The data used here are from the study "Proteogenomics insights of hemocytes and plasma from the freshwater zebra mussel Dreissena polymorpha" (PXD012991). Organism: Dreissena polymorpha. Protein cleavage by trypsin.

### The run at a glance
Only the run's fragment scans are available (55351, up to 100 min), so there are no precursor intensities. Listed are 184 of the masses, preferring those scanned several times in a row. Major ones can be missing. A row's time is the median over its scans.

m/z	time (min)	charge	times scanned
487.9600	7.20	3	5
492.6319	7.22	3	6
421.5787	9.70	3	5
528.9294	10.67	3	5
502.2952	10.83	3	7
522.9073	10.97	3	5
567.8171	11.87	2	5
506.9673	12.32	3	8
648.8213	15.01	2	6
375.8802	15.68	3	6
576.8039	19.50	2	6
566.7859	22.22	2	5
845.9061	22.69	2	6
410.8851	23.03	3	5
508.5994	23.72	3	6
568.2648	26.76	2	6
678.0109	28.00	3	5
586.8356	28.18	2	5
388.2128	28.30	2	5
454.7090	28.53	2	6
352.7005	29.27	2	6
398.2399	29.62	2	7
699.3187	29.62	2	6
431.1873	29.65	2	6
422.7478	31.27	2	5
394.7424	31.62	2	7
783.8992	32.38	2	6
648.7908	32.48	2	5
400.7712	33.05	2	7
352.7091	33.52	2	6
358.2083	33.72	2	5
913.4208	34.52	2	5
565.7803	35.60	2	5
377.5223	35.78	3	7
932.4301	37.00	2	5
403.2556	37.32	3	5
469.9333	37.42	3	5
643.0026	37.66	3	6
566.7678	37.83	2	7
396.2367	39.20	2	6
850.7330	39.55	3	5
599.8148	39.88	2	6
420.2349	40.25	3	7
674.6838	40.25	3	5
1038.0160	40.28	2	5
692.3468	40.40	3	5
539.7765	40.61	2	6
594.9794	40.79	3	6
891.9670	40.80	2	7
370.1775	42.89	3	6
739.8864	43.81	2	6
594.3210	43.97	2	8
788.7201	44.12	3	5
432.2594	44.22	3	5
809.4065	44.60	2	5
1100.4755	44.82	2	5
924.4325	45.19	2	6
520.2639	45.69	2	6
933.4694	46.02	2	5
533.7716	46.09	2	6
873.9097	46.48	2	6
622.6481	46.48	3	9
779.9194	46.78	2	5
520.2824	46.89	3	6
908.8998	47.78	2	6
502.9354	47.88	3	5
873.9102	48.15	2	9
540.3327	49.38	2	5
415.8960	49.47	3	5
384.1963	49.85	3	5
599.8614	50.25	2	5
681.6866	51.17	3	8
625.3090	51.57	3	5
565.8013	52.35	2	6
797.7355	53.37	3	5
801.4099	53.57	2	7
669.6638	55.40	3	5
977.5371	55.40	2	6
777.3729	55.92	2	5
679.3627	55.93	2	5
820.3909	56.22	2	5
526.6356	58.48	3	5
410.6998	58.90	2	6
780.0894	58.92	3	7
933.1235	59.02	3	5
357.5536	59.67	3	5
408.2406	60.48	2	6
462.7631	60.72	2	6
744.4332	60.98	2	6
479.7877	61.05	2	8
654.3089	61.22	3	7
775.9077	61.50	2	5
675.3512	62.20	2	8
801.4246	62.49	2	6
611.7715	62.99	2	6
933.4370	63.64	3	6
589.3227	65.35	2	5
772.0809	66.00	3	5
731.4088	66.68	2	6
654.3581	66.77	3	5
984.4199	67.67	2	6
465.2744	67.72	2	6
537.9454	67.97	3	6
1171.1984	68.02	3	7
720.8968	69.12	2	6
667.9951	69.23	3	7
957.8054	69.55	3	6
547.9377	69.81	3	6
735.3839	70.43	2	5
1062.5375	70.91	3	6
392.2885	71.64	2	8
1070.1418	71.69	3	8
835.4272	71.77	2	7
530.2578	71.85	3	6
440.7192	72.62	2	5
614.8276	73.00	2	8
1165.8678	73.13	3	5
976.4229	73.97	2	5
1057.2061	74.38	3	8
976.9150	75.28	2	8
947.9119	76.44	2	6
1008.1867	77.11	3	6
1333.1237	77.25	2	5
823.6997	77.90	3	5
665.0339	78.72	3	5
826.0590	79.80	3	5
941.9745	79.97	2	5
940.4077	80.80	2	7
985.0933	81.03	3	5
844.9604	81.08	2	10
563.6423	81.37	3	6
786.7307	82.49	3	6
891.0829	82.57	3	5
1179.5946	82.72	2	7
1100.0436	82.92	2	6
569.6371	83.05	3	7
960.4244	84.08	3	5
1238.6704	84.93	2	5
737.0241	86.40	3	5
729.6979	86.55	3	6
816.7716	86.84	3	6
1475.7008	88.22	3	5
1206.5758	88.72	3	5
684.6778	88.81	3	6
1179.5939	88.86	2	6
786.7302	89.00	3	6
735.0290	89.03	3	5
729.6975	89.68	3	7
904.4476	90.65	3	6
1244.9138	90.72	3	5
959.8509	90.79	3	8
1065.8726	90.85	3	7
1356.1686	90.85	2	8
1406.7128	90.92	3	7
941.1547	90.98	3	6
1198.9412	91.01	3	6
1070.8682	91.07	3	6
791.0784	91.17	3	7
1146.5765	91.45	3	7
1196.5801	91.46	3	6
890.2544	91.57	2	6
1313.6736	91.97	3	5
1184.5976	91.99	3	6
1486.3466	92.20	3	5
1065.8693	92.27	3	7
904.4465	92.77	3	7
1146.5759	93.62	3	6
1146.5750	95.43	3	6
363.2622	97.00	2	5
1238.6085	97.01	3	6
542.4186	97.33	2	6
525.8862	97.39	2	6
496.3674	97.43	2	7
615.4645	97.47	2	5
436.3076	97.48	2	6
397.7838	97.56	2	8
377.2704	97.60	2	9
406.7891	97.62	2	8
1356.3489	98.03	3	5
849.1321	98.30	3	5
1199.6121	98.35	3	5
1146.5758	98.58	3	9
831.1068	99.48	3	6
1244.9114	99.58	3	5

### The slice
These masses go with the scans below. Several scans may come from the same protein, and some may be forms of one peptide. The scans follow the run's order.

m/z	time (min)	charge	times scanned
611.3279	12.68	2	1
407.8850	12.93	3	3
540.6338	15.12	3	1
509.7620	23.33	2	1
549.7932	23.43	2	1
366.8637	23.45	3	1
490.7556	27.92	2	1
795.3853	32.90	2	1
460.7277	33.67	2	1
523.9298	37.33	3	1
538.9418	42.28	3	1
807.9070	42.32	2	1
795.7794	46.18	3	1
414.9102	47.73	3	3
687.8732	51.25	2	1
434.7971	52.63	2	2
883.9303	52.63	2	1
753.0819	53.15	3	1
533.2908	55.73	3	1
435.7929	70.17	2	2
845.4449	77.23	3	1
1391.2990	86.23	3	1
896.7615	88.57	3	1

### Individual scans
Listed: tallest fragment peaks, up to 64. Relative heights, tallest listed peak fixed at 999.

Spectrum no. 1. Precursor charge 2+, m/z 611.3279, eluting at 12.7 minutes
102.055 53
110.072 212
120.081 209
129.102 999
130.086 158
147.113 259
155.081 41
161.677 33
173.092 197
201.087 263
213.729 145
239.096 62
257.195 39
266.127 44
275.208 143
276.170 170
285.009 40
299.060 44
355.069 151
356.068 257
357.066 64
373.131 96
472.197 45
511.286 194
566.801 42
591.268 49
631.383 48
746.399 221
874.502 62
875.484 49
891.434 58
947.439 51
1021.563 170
Peptide call: AEFKDEQVKK (prob. 99%)
Peak labels: 102.055 -> E immonium; 120.081 -> F immonium; 129.102 -> y1-H2O; 130.086 -> y1-NH3; 147.113 -> y1; 173.092 -> a2; 201.087 -> b2; 257.195 -> y2-H2O; 275.208 -> y2; 276.170 -> int. FK; 511.286 -> y8++; 566.801 -> y9-H2O++; 591.268 -> b5; 631.383 -> y5; 746.399 -> y6; 874.502 -> y7; 947.439 -> b8; 1021.563 -> y8

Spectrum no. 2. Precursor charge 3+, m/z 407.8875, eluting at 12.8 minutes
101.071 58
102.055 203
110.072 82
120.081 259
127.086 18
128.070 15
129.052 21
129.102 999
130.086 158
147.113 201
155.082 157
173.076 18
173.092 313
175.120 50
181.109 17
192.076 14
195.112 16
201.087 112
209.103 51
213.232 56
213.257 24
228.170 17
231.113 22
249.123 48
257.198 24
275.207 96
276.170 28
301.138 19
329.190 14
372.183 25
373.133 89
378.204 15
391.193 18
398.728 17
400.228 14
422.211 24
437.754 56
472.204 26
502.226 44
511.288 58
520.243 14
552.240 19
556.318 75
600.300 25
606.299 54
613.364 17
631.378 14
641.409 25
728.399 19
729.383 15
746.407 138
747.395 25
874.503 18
Same neutral mass as scan 1, in a different charge state and at about the same time. Recurring here: scan 1's b2, y1, y2, y5, y6, y7 and y8++.
Peptide call: AEFKDEQVKK (prob. 99%)
Peak labels: 101.071 -> Q immonium; 102.055 -> E immonium; 120.081 -> F immonium; 129.102 -> y1-H2O; 130.086 -> y1-NH3; 147.113 -> y1; 173.092 -> a2; 201.087 -> b2; 257.198 -> y2-H2O; 275.207 -> y2; 373.133 -> int. DEQ; 437.754 -> y7++; 472.204 -> int. DEQV; 511.288 -> y8++; 520.243 -> int. EFKD; 613.364 -> y5-H2O; 631.378 -> y5; 728.399 -> y6-H2O; 729.383 -> y6-NH3; 746.407 -> y6; 874.503 -> y7

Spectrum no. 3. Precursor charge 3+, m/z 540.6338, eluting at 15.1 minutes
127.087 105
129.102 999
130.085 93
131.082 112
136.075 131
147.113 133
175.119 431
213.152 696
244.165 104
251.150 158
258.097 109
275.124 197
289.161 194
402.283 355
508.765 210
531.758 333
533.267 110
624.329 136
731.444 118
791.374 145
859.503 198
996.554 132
Peptide call: HHVLHHQTLDKVR (prob. 95%)
Peak labels: 175.119 -> y1; 275.124 -> b2; 402.283 -> y3; 624.329 -> b5; 731.444 -> y6; 859.503 -> y7; 996.554 -> y8

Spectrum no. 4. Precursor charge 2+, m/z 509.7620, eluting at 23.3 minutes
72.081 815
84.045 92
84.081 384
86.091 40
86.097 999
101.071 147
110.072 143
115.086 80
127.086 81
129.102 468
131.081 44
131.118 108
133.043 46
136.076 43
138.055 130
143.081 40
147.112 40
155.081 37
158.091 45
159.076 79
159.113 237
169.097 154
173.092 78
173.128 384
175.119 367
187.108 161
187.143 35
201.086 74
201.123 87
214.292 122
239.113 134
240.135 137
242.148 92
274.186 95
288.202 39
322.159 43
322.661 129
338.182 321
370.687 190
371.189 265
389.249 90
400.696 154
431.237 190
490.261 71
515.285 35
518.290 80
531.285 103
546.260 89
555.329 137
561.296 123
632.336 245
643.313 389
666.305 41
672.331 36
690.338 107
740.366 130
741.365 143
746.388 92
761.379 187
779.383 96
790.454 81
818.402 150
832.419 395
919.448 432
Peptide call: VSAENETLR (prob. 99%)
Peak labels: 72.081 -> V immonium; 84.045 -> E-H2O immonium; 86.097 -> L/I immonium; 131.081 -> int. SA-CO; 158.091 -> y1-NH3; 159.076 -> int. SA; 159.113 -> a2; 169.097 -> b2-H2O; 173.092 -> int. AE-CO; 175.119 -> y1; 187.108 -> b2; 201.086 -> int. AE; 240.135 -> b3-H2O; 288.202 -> y2; 389.249 -> y3; 518.290 -> y4; 632.336 -> y5; 761.379 -> y6; 832.419 -> y7; 919.448 -> y8

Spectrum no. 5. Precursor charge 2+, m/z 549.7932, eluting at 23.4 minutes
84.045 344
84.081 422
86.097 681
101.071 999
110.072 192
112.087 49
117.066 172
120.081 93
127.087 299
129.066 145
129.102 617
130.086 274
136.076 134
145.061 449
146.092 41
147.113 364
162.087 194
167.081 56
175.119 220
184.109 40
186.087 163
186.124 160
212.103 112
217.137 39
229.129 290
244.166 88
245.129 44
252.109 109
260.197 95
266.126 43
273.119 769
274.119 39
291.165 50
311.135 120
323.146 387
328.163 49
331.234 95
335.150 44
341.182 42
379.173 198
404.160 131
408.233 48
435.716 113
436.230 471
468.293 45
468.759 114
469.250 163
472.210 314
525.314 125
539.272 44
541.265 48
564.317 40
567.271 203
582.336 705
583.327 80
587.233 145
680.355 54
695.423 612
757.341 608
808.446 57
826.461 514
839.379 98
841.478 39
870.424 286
Peptide call: SGQMLGGHAIK (prob. 90%)
Peak labels: 84.045 -> Q-NH3 immonium; 84.081 -> K-NH3 immonium; 86.097 -> L/I immonium; 101.071 -> Q immonium; 110.072 -> H immonium; 117.066 -> a2; 129.102 -> y1-H2O; 130.086 -> y1-NH3; 145.061 -> b2; 147.113 -> y1; 186.087 -> int. GQ; 252.109 -> int. GGH; 260.197 -> y2; 266.126 -> int. GHA; 273.119 -> b3; 323.146 -> int. GGHA; 331.234 -> y3; 404.160 -> b4; 468.293 -> y4; 469.250 -> y9-NH3++; 525.314 -> y5; 582.336 -> y6; 695.423 -> y7; 826.461 -> y8; 839.379 -> b9

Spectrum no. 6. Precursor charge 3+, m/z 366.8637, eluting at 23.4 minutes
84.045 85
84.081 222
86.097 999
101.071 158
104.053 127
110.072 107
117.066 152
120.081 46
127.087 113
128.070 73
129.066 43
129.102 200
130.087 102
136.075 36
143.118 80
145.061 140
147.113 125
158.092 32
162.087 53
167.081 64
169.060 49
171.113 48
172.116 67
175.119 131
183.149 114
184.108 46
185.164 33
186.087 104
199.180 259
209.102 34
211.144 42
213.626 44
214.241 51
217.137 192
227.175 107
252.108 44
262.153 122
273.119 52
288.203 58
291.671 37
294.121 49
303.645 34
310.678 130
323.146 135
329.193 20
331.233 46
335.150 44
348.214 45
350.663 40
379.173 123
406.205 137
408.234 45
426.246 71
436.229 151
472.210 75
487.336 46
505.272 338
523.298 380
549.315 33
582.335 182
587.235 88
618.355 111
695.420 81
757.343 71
Same neutral mass as scan 5, in a different charge state and at about the same time. Shared peaks include that scan's b2, b3, y1, y3, y6 and y7.
Peptide call: SGQMLGGHAIK (prob. 99%)
Peak labels: 84.045 -> Q-NH3 immonium; 84.081 -> K-NH3 immonium; 86.097 -> L/I immonium; 101.071 -> Q immonium; 104.053 -> M immonium; 110.072 -> H immonium; 117.066 -> a2; 129.102 -> y1-H2O; 130.087 -> y1-NH3; 145.061 -> b2; 147.113 -> y1; 252.108 -> int. GGH; 273.119 -> b3; 291.671 -> y6++; 323.146 -> int. GGHA; 331.233 -> y3; 348.214 -> y7++; 582.335 -> y6; 695.420 -> y7

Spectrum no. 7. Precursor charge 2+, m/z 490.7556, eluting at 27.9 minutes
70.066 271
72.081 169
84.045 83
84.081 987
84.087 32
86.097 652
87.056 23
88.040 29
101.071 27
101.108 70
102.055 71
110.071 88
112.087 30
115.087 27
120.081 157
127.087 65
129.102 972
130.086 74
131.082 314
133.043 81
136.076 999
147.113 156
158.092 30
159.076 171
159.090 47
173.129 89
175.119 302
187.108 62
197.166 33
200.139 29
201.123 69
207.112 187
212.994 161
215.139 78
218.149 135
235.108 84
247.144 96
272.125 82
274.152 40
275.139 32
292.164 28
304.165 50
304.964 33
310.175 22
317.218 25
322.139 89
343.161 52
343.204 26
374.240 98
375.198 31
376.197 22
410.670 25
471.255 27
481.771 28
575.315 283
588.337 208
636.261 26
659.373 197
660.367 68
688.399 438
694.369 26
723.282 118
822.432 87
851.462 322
Peptide call: SAYAVN[Deamidated]GVAK (prob. 95%)
Peak labels: 72.081 -> V immonium; 84.081 -> K-NH3 immonium; 101.108 -> K immonium; 129.102 -> y1-H2O; 130.086 -> y1-NH3; 131.082 -> a2; 136.076 -> Y immonium; 147.113 -> y1; 159.076 -> b2; 200.139 -> y2-H2O; 201.123 -> y2-NH3; 218.149 -> y2; 272.125 -> int. VN[Deamidated]G; 317.218 -> y3; 322.139 -> b3; 343.161 -> int. AVN[Deamidated]G; 374.240 -> y4; 588.337 -> y6; 659.373 -> y7; 822.432 -> y8

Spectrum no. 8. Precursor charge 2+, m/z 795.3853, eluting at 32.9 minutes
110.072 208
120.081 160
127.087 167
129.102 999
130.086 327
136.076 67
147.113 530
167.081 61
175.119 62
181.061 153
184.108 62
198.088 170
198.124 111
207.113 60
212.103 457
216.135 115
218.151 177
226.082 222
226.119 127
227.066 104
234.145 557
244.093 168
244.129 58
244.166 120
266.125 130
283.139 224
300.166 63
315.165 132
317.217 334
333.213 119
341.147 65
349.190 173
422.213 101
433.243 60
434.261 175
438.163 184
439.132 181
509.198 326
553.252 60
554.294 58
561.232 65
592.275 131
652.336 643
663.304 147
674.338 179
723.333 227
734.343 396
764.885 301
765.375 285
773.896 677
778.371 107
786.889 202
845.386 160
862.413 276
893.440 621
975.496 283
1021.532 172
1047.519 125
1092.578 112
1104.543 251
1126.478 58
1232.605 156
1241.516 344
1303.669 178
Peptide call: none found

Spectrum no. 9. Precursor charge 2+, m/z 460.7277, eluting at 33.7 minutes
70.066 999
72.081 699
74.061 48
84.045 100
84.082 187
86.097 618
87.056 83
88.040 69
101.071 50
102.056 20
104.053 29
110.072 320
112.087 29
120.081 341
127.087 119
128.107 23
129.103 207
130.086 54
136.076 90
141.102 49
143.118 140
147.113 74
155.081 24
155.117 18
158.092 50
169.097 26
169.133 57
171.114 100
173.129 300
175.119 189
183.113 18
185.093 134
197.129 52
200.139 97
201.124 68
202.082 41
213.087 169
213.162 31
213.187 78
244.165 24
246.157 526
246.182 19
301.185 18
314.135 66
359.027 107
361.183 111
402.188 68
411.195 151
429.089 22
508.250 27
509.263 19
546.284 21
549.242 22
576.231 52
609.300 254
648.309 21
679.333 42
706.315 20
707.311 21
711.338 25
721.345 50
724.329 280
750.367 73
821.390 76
Peptide call: VPDTFDAR (prob. 99%)
Peak labels: 70.066 -> P immonium; 72.081 -> V immonium; 74.061 -> T immonium; 88.040 -> D immonium; 112.087 -> R-NH3 immonium; 120.081 -> F immonium; 158.092 -> y1-NH3; 169.133 -> a2; 175.119 -> y1; 185.093 -> int. PD-CO; 197.129 -> b2; 213.087 -> int. PD; 246.157 -> y2; 314.135 -> int. PDT; 361.183 -> y3; 402.188 -> y7-H2O++; 411.195 -> y7++; 508.250 -> y4; 576.231 -> int. PDTFD; 609.300 -> y5; 706.315 -> y6-H2O; 724.329 -> y6; 821.390 -> y7

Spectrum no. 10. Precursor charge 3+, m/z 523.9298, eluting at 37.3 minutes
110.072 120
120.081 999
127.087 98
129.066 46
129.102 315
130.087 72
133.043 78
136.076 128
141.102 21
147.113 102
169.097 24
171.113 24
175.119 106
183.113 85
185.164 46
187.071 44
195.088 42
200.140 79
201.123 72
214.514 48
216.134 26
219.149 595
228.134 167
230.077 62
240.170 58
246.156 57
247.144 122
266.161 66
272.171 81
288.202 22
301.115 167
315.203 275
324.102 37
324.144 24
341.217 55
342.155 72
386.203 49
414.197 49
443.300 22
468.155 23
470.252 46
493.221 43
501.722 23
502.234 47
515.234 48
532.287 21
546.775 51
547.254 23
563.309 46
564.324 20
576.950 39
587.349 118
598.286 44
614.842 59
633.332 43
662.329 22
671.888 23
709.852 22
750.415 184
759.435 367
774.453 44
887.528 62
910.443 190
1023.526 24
Peptide call: FVADNLC[Carbamidomethyl]YGSKPAK (prob. 99%)
Peak labels: 120.081 -> F immonium; 129.102 -> y1-H2O; 130.087 -> y1-NH3; 133.043 -> C(cam) immonium; 136.076 -> Y immonium; 141.102 -> int. PA-CO; 147.113 -> y1; 169.097 -> int. PA; 171.113 -> int. VA; 187.071 -> int. AD; 200.140 -> y2-H2O; 201.123 -> y2-NH3; 216.134 -> int. SK; 219.149 -> a2; 230.077 -> int. DN; 247.144 -> b2; 301.115 -> int. ADN; 315.203 -> y3; 324.102 -> int. C[Carbamidomethyl]Y; 414.197 -> int. ADNL; 443.300 -> y4; 468.155 -> int. C[Carbamidomethyl]YGS; 547.254 -> b5; 587.349 -> y6; 662.329 -> y12++; 750.415 -> y7; 910.443 -> y8; 1023.526 -> y9
Likely interfering peptide: GAVIFGHKPVSITSR (3+, m/z 523.64): 129.066 -> b2; 175.119 -> y1; 228.134 -> b3; 341.217 -> b4; 759.435 -> y7; 887.528 -> y8

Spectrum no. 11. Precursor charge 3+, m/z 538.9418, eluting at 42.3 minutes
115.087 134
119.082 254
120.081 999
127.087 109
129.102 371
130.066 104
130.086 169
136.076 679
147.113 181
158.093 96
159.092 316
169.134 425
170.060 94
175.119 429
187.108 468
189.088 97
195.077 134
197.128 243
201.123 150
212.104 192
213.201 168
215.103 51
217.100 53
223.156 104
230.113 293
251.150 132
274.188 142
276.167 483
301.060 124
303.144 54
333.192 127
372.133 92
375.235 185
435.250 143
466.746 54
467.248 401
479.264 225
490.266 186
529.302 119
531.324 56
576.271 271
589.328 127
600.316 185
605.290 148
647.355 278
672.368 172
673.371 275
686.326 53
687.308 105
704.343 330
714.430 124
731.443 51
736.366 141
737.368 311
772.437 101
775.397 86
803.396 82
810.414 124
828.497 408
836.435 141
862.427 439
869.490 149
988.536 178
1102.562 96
Peptide call: TQWPNC[Carbamidomethyl]PSIKEVR (prob. 99%)
Peak labels: 158.093 -> y1-NH3; 159.092 -> W immonium; 175.119 -> y1; 212.104 -> b2-H2O; 230.113 -> b2; 274.188 -> y2; 531.324 -> y4; 600.316 -> y10++; 731.443 -> y6; 828.497 -> y7; 988.536 -> y8; 1102.562 -> y9

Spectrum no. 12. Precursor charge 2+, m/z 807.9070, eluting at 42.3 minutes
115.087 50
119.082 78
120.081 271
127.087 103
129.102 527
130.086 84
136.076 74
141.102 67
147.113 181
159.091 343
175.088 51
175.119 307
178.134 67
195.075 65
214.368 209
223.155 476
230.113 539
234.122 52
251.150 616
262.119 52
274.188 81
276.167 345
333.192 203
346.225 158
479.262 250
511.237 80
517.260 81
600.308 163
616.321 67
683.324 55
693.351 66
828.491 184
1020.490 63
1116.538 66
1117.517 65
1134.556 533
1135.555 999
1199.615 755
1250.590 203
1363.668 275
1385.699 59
Same neutral mass as scan 11, at another charge and at about the same time. Recurring here: scan 11's b2, y1, y2, y7 and y10++.
Peptide call: TQWPNC[Carbamidomethyl]PSIKEVR (prob. 90%)
Peak labels: 159.091 -> W immonium; 175.119 -> y1; 230.113 -> b2; 274.188 -> y2; 600.308 -> y10++; 693.351 -> y11++; 828.491 -> y7; 1199.615 -> y10; 1385.699 -> y11

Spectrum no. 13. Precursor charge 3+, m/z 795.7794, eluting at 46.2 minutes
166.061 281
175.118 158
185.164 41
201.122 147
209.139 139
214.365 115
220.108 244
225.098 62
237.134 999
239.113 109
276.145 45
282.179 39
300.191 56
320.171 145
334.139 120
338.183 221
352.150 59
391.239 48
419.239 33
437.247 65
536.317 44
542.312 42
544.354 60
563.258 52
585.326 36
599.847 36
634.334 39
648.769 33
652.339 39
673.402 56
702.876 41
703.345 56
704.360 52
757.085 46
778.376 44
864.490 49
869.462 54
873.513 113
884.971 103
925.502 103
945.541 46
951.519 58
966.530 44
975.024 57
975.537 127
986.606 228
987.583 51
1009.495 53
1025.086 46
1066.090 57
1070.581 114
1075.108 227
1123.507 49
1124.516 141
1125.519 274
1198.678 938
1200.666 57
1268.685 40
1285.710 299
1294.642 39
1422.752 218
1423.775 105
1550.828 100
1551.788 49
Peptide call: VHTVVISVQHSPDITVEQLRK (prob. 99%)
Peak labels: 201.122 -> int. TV; 209.139 -> a2; 225.098 -> int. HS; 237.134 -> b2; 239.113 -> int. HT; 282.179 -> int. TVV-H2O; 300.191 -> int. TVV; 320.171 -> b3-H2O; 338.183 -> b3; 419.239 -> b4-H2O; 437.247 -> b4; 536.317 -> b5; 542.312 -> y9-H2O++; 544.354 -> y4; 585.326 -> b11-H2O++; 599.847 -> y10++; 634.334 -> b12-NH3++; 673.402 -> y5; 702.876 -> y12-H2O++; 873.513 -> y7; 925.502 -> y16++; 945.541 -> b9-H2O; 966.530 -> y17-NH3++; 986.606 -> y8; 1066.090 -> y19-H2O++; 1075.108 -> y19++; 1198.678 -> y10; 1268.685 -> y11-NH3; 1285.710 -> y11; 1422.752 -> y12; 1550.828 -> y13

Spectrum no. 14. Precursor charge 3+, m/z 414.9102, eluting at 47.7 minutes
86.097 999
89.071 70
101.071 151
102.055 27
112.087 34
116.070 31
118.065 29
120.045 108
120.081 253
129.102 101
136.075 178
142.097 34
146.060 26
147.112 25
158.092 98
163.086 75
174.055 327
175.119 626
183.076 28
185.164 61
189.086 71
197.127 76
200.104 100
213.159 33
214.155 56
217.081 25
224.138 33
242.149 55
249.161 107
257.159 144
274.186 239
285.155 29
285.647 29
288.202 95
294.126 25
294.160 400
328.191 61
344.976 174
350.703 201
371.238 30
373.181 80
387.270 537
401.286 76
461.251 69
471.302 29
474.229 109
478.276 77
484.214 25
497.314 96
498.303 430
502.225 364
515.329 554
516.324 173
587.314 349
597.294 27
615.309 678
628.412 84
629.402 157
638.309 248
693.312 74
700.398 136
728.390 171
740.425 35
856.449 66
Peptide call: SERELLQIVR (prob. 99%)
Peak labels: 86.097 -> L/I immonium; 101.071 -> Q immonium; 102.055 -> E immonium; 112.087 -> R-NH3 immonium; 158.092 -> y1-NH3; 175.119 -> y1; 185.164 -> int. IV-CO; 189.086 -> a2; 213.159 -> int. IV; 214.155 -> int. LQ-CO; 217.081 -> b2; 242.149 -> int. LQ; 257.159 -> y2-NH3; 274.186 -> y2; 373.181 -> b3; 387.270 -> y3; 474.229 -> a4; 484.214 -> b4-H2O; 497.314 -> y4-H2O; 498.303 -> y4-NH3; 502.225 -> b4; 515.329 -> y4; 587.314 -> a5; 597.294 -> b5-H2O; 615.309 -> b5; 628.412 -> y5; 700.398 -> a6; 728.390 -> b6; 856.449 -> b7

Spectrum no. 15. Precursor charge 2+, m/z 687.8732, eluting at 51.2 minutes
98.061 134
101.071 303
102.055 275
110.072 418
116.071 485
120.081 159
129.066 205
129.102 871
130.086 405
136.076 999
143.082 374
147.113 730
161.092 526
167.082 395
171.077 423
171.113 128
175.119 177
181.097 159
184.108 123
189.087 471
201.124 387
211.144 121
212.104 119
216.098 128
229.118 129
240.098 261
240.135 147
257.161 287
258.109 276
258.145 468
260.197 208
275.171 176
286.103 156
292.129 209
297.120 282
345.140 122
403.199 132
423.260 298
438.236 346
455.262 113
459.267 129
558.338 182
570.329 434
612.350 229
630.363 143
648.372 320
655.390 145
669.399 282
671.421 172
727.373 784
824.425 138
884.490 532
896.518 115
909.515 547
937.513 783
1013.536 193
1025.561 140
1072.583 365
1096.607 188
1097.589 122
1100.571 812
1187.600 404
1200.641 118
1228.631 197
Peptide call: DLNLRDPIYQK (prob. 99%)
Peak labels: 101.071 -> Q immonium; 129.102 -> y1-H2O; 130.086 -> y1-NH3; 136.076 -> Y immonium; 147.113 -> y1; 201.124 -> a2; 229.118 -> b2; 257.161 -> y2-H2O; 258.145 -> y2-NH3; 275.171 -> y2; 438.236 -> y3; 612.350 -> b5; 630.363 -> y10++; 648.372 -> y5; 727.373 -> b6; 824.425 -> b7; 909.515 -> a8; 937.513 -> b8; 1072.583 -> a9; 1100.571 -> b9; 1200.641 -> a10; 1228.631 -> b10
Likely interfering peptide: STSSESQVFYLK (2+, m/z 688.34): 189.087 -> b2; 260.197 -> y2; 423.260 -> y3; 570.329 -> y4; 669.399 -> y5; 884.490 -> y7; 1013.536 -> y8; 1187.600 -> y10

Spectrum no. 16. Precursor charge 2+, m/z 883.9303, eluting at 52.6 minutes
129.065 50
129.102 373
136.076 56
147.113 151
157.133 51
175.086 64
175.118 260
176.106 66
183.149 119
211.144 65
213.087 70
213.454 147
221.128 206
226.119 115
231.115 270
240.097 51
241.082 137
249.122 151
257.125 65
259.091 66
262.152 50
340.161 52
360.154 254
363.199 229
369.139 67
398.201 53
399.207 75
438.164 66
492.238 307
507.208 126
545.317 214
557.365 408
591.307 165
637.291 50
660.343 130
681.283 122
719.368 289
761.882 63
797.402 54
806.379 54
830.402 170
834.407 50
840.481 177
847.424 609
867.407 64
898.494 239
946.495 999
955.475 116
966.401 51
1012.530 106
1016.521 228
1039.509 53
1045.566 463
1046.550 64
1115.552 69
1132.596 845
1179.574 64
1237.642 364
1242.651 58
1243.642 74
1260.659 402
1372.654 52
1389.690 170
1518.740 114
Peptide call: FTEEQSVVQQVETSR (prob. 99%)
Peak labels: 175.118 -> y1; 221.128 -> a2; 231.115 -> b2-H2O; 241.082 -> int. EE-H2O; 249.122 -> b2; 257.125 -> int. QQ; 259.091 -> int. EE; 262.152 -> y2; 360.154 -> b3-H2O; 363.199 -> y3; 492.238 -> y4; 507.208 -> b4; 591.307 -> y5; 719.368 -> y6; 830.402 -> y7-NH3; 847.424 -> y7; 946.495 -> y8; 1045.566 -> y9; 1115.552 -> y10-NH3; 1132.596 -> y10; 1242.651 -> y11-H2O; 1243.642 -> y11-NH3; 1260.659 -> y11; 1372.654 -> y12-NH3; 1389.690 -> y12; 1518.740 -> y13

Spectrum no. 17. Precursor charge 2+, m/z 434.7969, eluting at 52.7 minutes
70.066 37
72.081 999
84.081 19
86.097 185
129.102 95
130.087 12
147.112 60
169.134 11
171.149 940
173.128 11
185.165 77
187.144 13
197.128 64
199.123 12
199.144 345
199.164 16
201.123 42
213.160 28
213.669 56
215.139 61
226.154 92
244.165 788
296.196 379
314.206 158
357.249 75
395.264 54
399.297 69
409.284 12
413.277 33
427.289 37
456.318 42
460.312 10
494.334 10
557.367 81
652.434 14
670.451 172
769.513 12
Peptide call: VVLTVIPK (prob. 99%)
Peak labels: 70.066 -> P immonium; 72.081 -> V immonium; 84.081 -> K-NH3 immonium; 86.097 -> L/I immonium; 129.102 -> y1-H2O; 130.087 -> y1-NH3; 147.112 -> y1; 171.149 -> a2; 173.128 -> int. TV-CO; 185.165 -> int. VL-CO; 187.144 -> int. LT-CO; 197.128 -> int. LT-H2O; 199.144 -> b2; 201.123 -> int. TV; 213.160 -> int. VL; 215.139 -> int. LT; 226.154 -> y2-H2O; 244.165 -> y2; 296.196 -> int. VLT-H2O; 314.206 -> int. VLT; 357.249 -> y3; 395.264 -> b4-H2O; 413.277 -> b4; 427.289 -> int. LTVI; 456.318 -> y4; 494.334 -> b5-H2O; 557.367 -> y5; 652.434 -> y6-H2O; 670.451 -> y6; 769.513 -> y7

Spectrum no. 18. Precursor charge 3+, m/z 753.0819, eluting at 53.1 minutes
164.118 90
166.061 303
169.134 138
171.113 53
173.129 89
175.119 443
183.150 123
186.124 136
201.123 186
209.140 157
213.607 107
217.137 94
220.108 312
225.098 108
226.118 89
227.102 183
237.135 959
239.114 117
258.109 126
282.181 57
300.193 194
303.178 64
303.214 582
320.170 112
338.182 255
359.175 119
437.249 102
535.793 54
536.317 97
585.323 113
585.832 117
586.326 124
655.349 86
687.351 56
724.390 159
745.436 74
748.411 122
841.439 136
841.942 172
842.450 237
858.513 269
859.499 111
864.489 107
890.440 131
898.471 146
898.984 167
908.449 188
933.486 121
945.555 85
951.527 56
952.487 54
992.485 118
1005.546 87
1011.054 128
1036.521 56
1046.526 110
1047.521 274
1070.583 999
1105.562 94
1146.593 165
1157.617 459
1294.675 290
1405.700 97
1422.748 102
Relative to scan 13, the neutral mass is about 128.09 Da lighter. The peaks in common include scan 13's b2, b3, b4 and b5. Shifted by that mass, divided by the ion's charge: that scan's y10 to 1070.583 (y9 here), y10++ to 535.793 (y9++ here), y11 to 1157.617 (y10 here), y12 to 1294.675 (y11 here), y19++ to 1011.054 (y18++ here).
Peptide call: VHTVVISVQHSPDITVEQLR (prob. 99%)
Peak labels: 173.129 -> int. TV-CO; 175.119 -> y1; 201.123 -> int. TV; 209.140 -> a2; 225.098 -> int. HS; 237.135 -> b2; 239.114 -> int. HT; 258.109 -> int. EQ; 282.181 -> int. TVV-H2O; 300.193 -> int. TVV; 320.170 -> b3-H2O; 338.182 -> b3; 437.249 -> b4; 535.793 -> y9++; 536.317 -> b5; 585.323 -> b11-H2O++; 945.555 -> b9-H2O; 951.527 -> y17-H2O++; 1011.054 -> y18++; 1070.583 -> y9; 1157.617 -> y10; 1294.675 -> y11; 1405.700 -> y12-NH3

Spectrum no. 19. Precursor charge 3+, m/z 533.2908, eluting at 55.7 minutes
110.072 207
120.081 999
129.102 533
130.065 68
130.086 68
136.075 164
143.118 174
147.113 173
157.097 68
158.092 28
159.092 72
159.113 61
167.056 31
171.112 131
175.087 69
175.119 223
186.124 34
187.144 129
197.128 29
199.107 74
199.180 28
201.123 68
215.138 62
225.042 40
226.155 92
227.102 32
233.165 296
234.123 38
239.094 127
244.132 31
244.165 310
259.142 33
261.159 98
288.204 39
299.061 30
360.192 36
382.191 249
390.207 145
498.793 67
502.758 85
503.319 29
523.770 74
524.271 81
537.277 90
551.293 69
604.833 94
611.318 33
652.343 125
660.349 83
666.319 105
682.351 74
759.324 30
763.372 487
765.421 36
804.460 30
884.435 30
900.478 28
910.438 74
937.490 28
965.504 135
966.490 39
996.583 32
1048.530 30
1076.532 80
Peptide call: LFEPDGTVRIPEPK (prob. 75%)
Peak labels: 120.081 -> F immonium; 129.102 -> y1-H2O; 130.086 -> y1-NH3; 147.113 -> y1; 226.155 -> y2-H2O; 233.165 -> a2; 244.165 -> y2; 261.159 -> b2; 390.207 -> b3; 498.793 -> y9++; 604.833 -> y11++; 660.349 -> y12-H2O++; 996.583 -> y9
Likely interfering peptide: GVFPENFTR (2+, m/z 533.77): 157.097 -> b2; 175.119 -> y1; 537.277 -> y4; 666.319 -> y5; 763.372 -> y6; 910.438 -> y7

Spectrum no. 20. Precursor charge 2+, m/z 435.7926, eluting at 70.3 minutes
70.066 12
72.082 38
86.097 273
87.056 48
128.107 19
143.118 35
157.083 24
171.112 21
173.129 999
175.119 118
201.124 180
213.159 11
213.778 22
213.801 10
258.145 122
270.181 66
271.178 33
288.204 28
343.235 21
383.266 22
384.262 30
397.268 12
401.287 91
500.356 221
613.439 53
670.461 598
Peptide call: no confident match

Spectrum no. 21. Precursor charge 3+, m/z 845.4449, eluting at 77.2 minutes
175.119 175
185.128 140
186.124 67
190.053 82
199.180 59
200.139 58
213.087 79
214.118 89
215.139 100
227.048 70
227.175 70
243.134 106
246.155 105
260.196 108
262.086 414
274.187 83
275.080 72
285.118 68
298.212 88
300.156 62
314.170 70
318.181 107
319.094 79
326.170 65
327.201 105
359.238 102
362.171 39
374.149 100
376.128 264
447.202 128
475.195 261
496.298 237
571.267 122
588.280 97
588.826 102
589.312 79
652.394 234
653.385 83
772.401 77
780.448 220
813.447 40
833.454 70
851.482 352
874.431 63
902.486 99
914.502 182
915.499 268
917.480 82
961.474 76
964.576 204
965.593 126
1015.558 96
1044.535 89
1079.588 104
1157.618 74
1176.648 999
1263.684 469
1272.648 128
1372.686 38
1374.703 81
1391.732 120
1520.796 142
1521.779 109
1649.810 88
Peptide call: TC[Carbamidomethyl]NVLIALEEQSPDIAQGVHLAR (prob. 90%)
Peak labels: 175.119 -> y1; 185.128 -> int. IA; 186.124 -> int. NV-CO; 199.180 -> int. LI-CO; 213.087 -> int. PD; 214.118 -> int. NV; 215.139 -> int. LE-CO; 227.175 -> int. LI; 243.134 -> int. LE; 246.155 -> y2; 262.086 -> b2; 275.080 -> int. C[Carbamidomethyl]N; 298.212 -> int. LIA; 300.156 -> int. DIA; 314.170 -> int. ALE; 318.181 -> y6-NH3++; 326.170 -> int. PDI; 327.201 -> int. NVL; 359.238 -> y3; 374.149 -> int. C[Carbamidomethyl]NV; 376.128 -> b3; 447.202 -> a4; 475.195 -> b4; 496.298 -> y4; 588.280 -> b5; 588.826 -> y11++; 652.394 -> y6; 772.401 -> b7; 780.448 -> y7; 851.482 -> y8; 917.480 -> y17++; 964.576 -> y9; 1079.588 -> y10; 1176.648 -> y11; 1263.684 -> y12; 1374.703 -> y13-NH3; 1391.732 -> y13; 1520.796 -> y14; 1649.810 -> y15

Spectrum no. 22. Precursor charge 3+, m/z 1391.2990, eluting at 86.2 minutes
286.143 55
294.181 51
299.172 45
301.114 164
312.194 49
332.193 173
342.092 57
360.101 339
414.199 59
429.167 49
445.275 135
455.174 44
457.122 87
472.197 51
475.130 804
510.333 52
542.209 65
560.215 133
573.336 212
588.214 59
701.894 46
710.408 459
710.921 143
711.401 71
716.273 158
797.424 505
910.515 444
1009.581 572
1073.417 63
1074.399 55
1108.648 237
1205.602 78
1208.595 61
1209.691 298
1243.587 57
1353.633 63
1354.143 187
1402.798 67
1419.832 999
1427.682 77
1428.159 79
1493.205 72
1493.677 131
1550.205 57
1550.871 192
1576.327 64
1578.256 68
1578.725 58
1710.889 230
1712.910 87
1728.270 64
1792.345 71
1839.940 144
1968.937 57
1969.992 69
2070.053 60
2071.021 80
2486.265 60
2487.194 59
Peptide call: DEDDIGAGDQGLMFGYATDETEEC[Carbamidomethyl]MPLTVVLSHQLNAK picked at isotope +2 (prob. 95%)
Peak labels: 294.181 -> int. PLT-H2O; 299.172 -> int. QGL; 301.114 -> int. GDQ; 312.194 -> int. PLT; 332.193 -> y3; 342.092 -> b3-H2O; 360.101 -> b3; 414.199 -> int. DQGL; 445.275 -> y4; 457.122 -> b4-H2O; 475.130 -> b4; 573.336 -> y5; 588.214 -> b5; 701.894 -> y13-NH3++; 716.273 -> b7; 797.424 -> y7; 910.515 -> y8; 1009.581 -> y9; 1073.417 -> b11; 1108.648 -> y10; 1209.691 -> y11; 1243.587 -> y22++; 1353.633 -> y24++; 1354.143 -> y24++ M+1; 1402.798 -> y13-NH3; 1419.832 -> y13; 1550.871 -> y14; 1710.889 -> y15; 1839.940 -> y16; 2070.053 -> y18

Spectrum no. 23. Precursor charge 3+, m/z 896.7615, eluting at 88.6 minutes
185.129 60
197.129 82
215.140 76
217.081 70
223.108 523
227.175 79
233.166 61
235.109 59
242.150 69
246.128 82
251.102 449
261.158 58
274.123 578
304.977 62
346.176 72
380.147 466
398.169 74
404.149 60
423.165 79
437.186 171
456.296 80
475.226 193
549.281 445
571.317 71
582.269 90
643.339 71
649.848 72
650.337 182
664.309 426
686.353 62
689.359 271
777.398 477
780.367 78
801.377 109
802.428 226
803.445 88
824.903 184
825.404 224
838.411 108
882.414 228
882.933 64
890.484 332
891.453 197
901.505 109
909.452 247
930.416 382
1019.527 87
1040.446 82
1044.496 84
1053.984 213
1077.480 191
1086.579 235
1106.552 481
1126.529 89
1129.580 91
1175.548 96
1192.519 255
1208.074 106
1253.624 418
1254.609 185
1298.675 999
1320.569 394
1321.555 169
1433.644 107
Peptide call: TRVVDDDEFDQLFSEILDTC[Carbamidomethyl]IR picked at isotope +2 (prob. 98%)
Peak labels: 456.296 -> b4; 549.281 -> y4; 571.317 -> b5; 664.309 -> y5; 686.353 -> b6; 777.398 -> y6; 801.377 -> b7; 890.484 -> y7; 930.416 -> b8; 1019.527 -> y8; 1077.480 -> b9; 1106.552 -> y9; 1192.519 -> b10; 1253.624 -> y10; 1320.569 -> b11; 1433.644 -> b12

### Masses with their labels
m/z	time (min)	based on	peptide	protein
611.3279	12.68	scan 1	AEFKDEQVKK	Uncharacterized protein (A0A9D4FRV3)
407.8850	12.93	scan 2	AEFKDEQVKK	Uncharacterized protein (A0A9D4FRV3)
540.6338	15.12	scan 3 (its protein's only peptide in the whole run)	HHVLHHQTLDKVR	Uncharacterized protein (A0A9D4LPU2) (rests on one peptide)
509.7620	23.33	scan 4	VSAENETLR	tRNA-binding domain-containing protein (A0A9D4C5N4)
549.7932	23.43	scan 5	SGQMLGGHAIK	Cathepsin B-like cysteine proteinase (A0A9D4SAV5)
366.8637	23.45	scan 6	SGQMLGGHAIK	Cathepsin B-like cysteine proteinase (A0A9D4SAV5)
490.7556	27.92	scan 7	SAYAVN[Deamidated]GVAK	Cathepsin B-like cysteine proteinase (A0A9D4SAV5)
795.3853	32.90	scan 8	not assigned	-
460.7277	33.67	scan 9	VPDTFDAR	Cathepsin B-like cysteine proteinase (A0A9D4SAV5)
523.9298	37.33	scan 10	FVADNLC[Carbamidomethyl]YGSKPAK	Uncharacterized protein (A0A9D4FRV3)
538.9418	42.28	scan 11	TQWPNC[Carbamidomethyl]PSIKEVR	Cathepsin B-like cysteine proteinase (A0A9D4SAV5)
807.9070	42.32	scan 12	TQWPNC[Carbamidomethyl]PSIKEVR	Cathepsin B-like cysteine proteinase (A0A9D4SAV5)
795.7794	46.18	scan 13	VHTVVISVQHSPDITVEQLRK	S-adenosylmethionine synthase (A0A9D4RC16)
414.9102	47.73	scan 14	SERELLQIVR	S-adenosylmethionine synthase (A0A9D4RC16)
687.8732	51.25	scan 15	DLNLRDPIYQK	S-adenosylmethionine synthase (A0A9D4RC16)
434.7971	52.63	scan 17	VVLTVIPK	S-adenosylmethionine synthase (A0A9D4RC16)
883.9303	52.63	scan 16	FTEEQSVVQQVETSR	DZIP3-like HEPN domain-containing protein (A0A9D4IFE0)
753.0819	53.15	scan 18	VHTVVISVQHSPDITVEQLR	S-adenosylmethionine synthase (A0A9D4RC16)
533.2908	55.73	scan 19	LFEPDGTVRIPEPK (uncertain)	Rab-GAP TBC domain-containing protein (A0A9D3YW17), if the peptide is right
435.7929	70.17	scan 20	not assigned	-
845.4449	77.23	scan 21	TC[Carbamidomethyl]NVLIALEEQSPDIAQGVHLAR	S-adenosylmethionine synthase (A0A9D4RC16)
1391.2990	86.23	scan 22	DEDDIGAGDQGLMFGYATDETEEC[Carbamidomethyl]MPLTVVLSHQLNAK picked at isotope +2	S-adenosylmethionine synthase (A0A9D4RC16)
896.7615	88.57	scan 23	TRVVDDDEFDQLFSEILDTC[Carbamidomethyl]IR picked at isotope +2	DZIP3-like HEPN domain-containing protein (A0A9D4IFE0)

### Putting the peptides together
- Scans 1, 2 and 10: 2 peptides of Uncharacterized protein (DPMN_131656, A0A9D4FRV3). These scans cover residues 105-118 and 176-185 of its 321 residues.
- Scans 5, 6, 7, 9, 11 and 12: 4 peptides of Cathepsin B-like cysteine proteinase (DPMN_021154, A0A9D4SAV5). These scans cover residues 85-105, 232-241 and 274-284 of its 336 residues.
- Scans 13, 14, 15, 17, 18, 21 and 22: 7 peptides of S-adenosylmethionine synthase (DPMN_024154, A0A9D4RC16). These scans cover residues 123-183, 220-240, 246-253, 361-370 and 383-393 of its 415 residues.
- Scans 16 and 23: 2 peptides of DZIP3-like HEPN domain-containing protein (DPMN_171247, A0A9D4IFE0). These scans cover residues 115-136 and 246-260 of its 876 residues.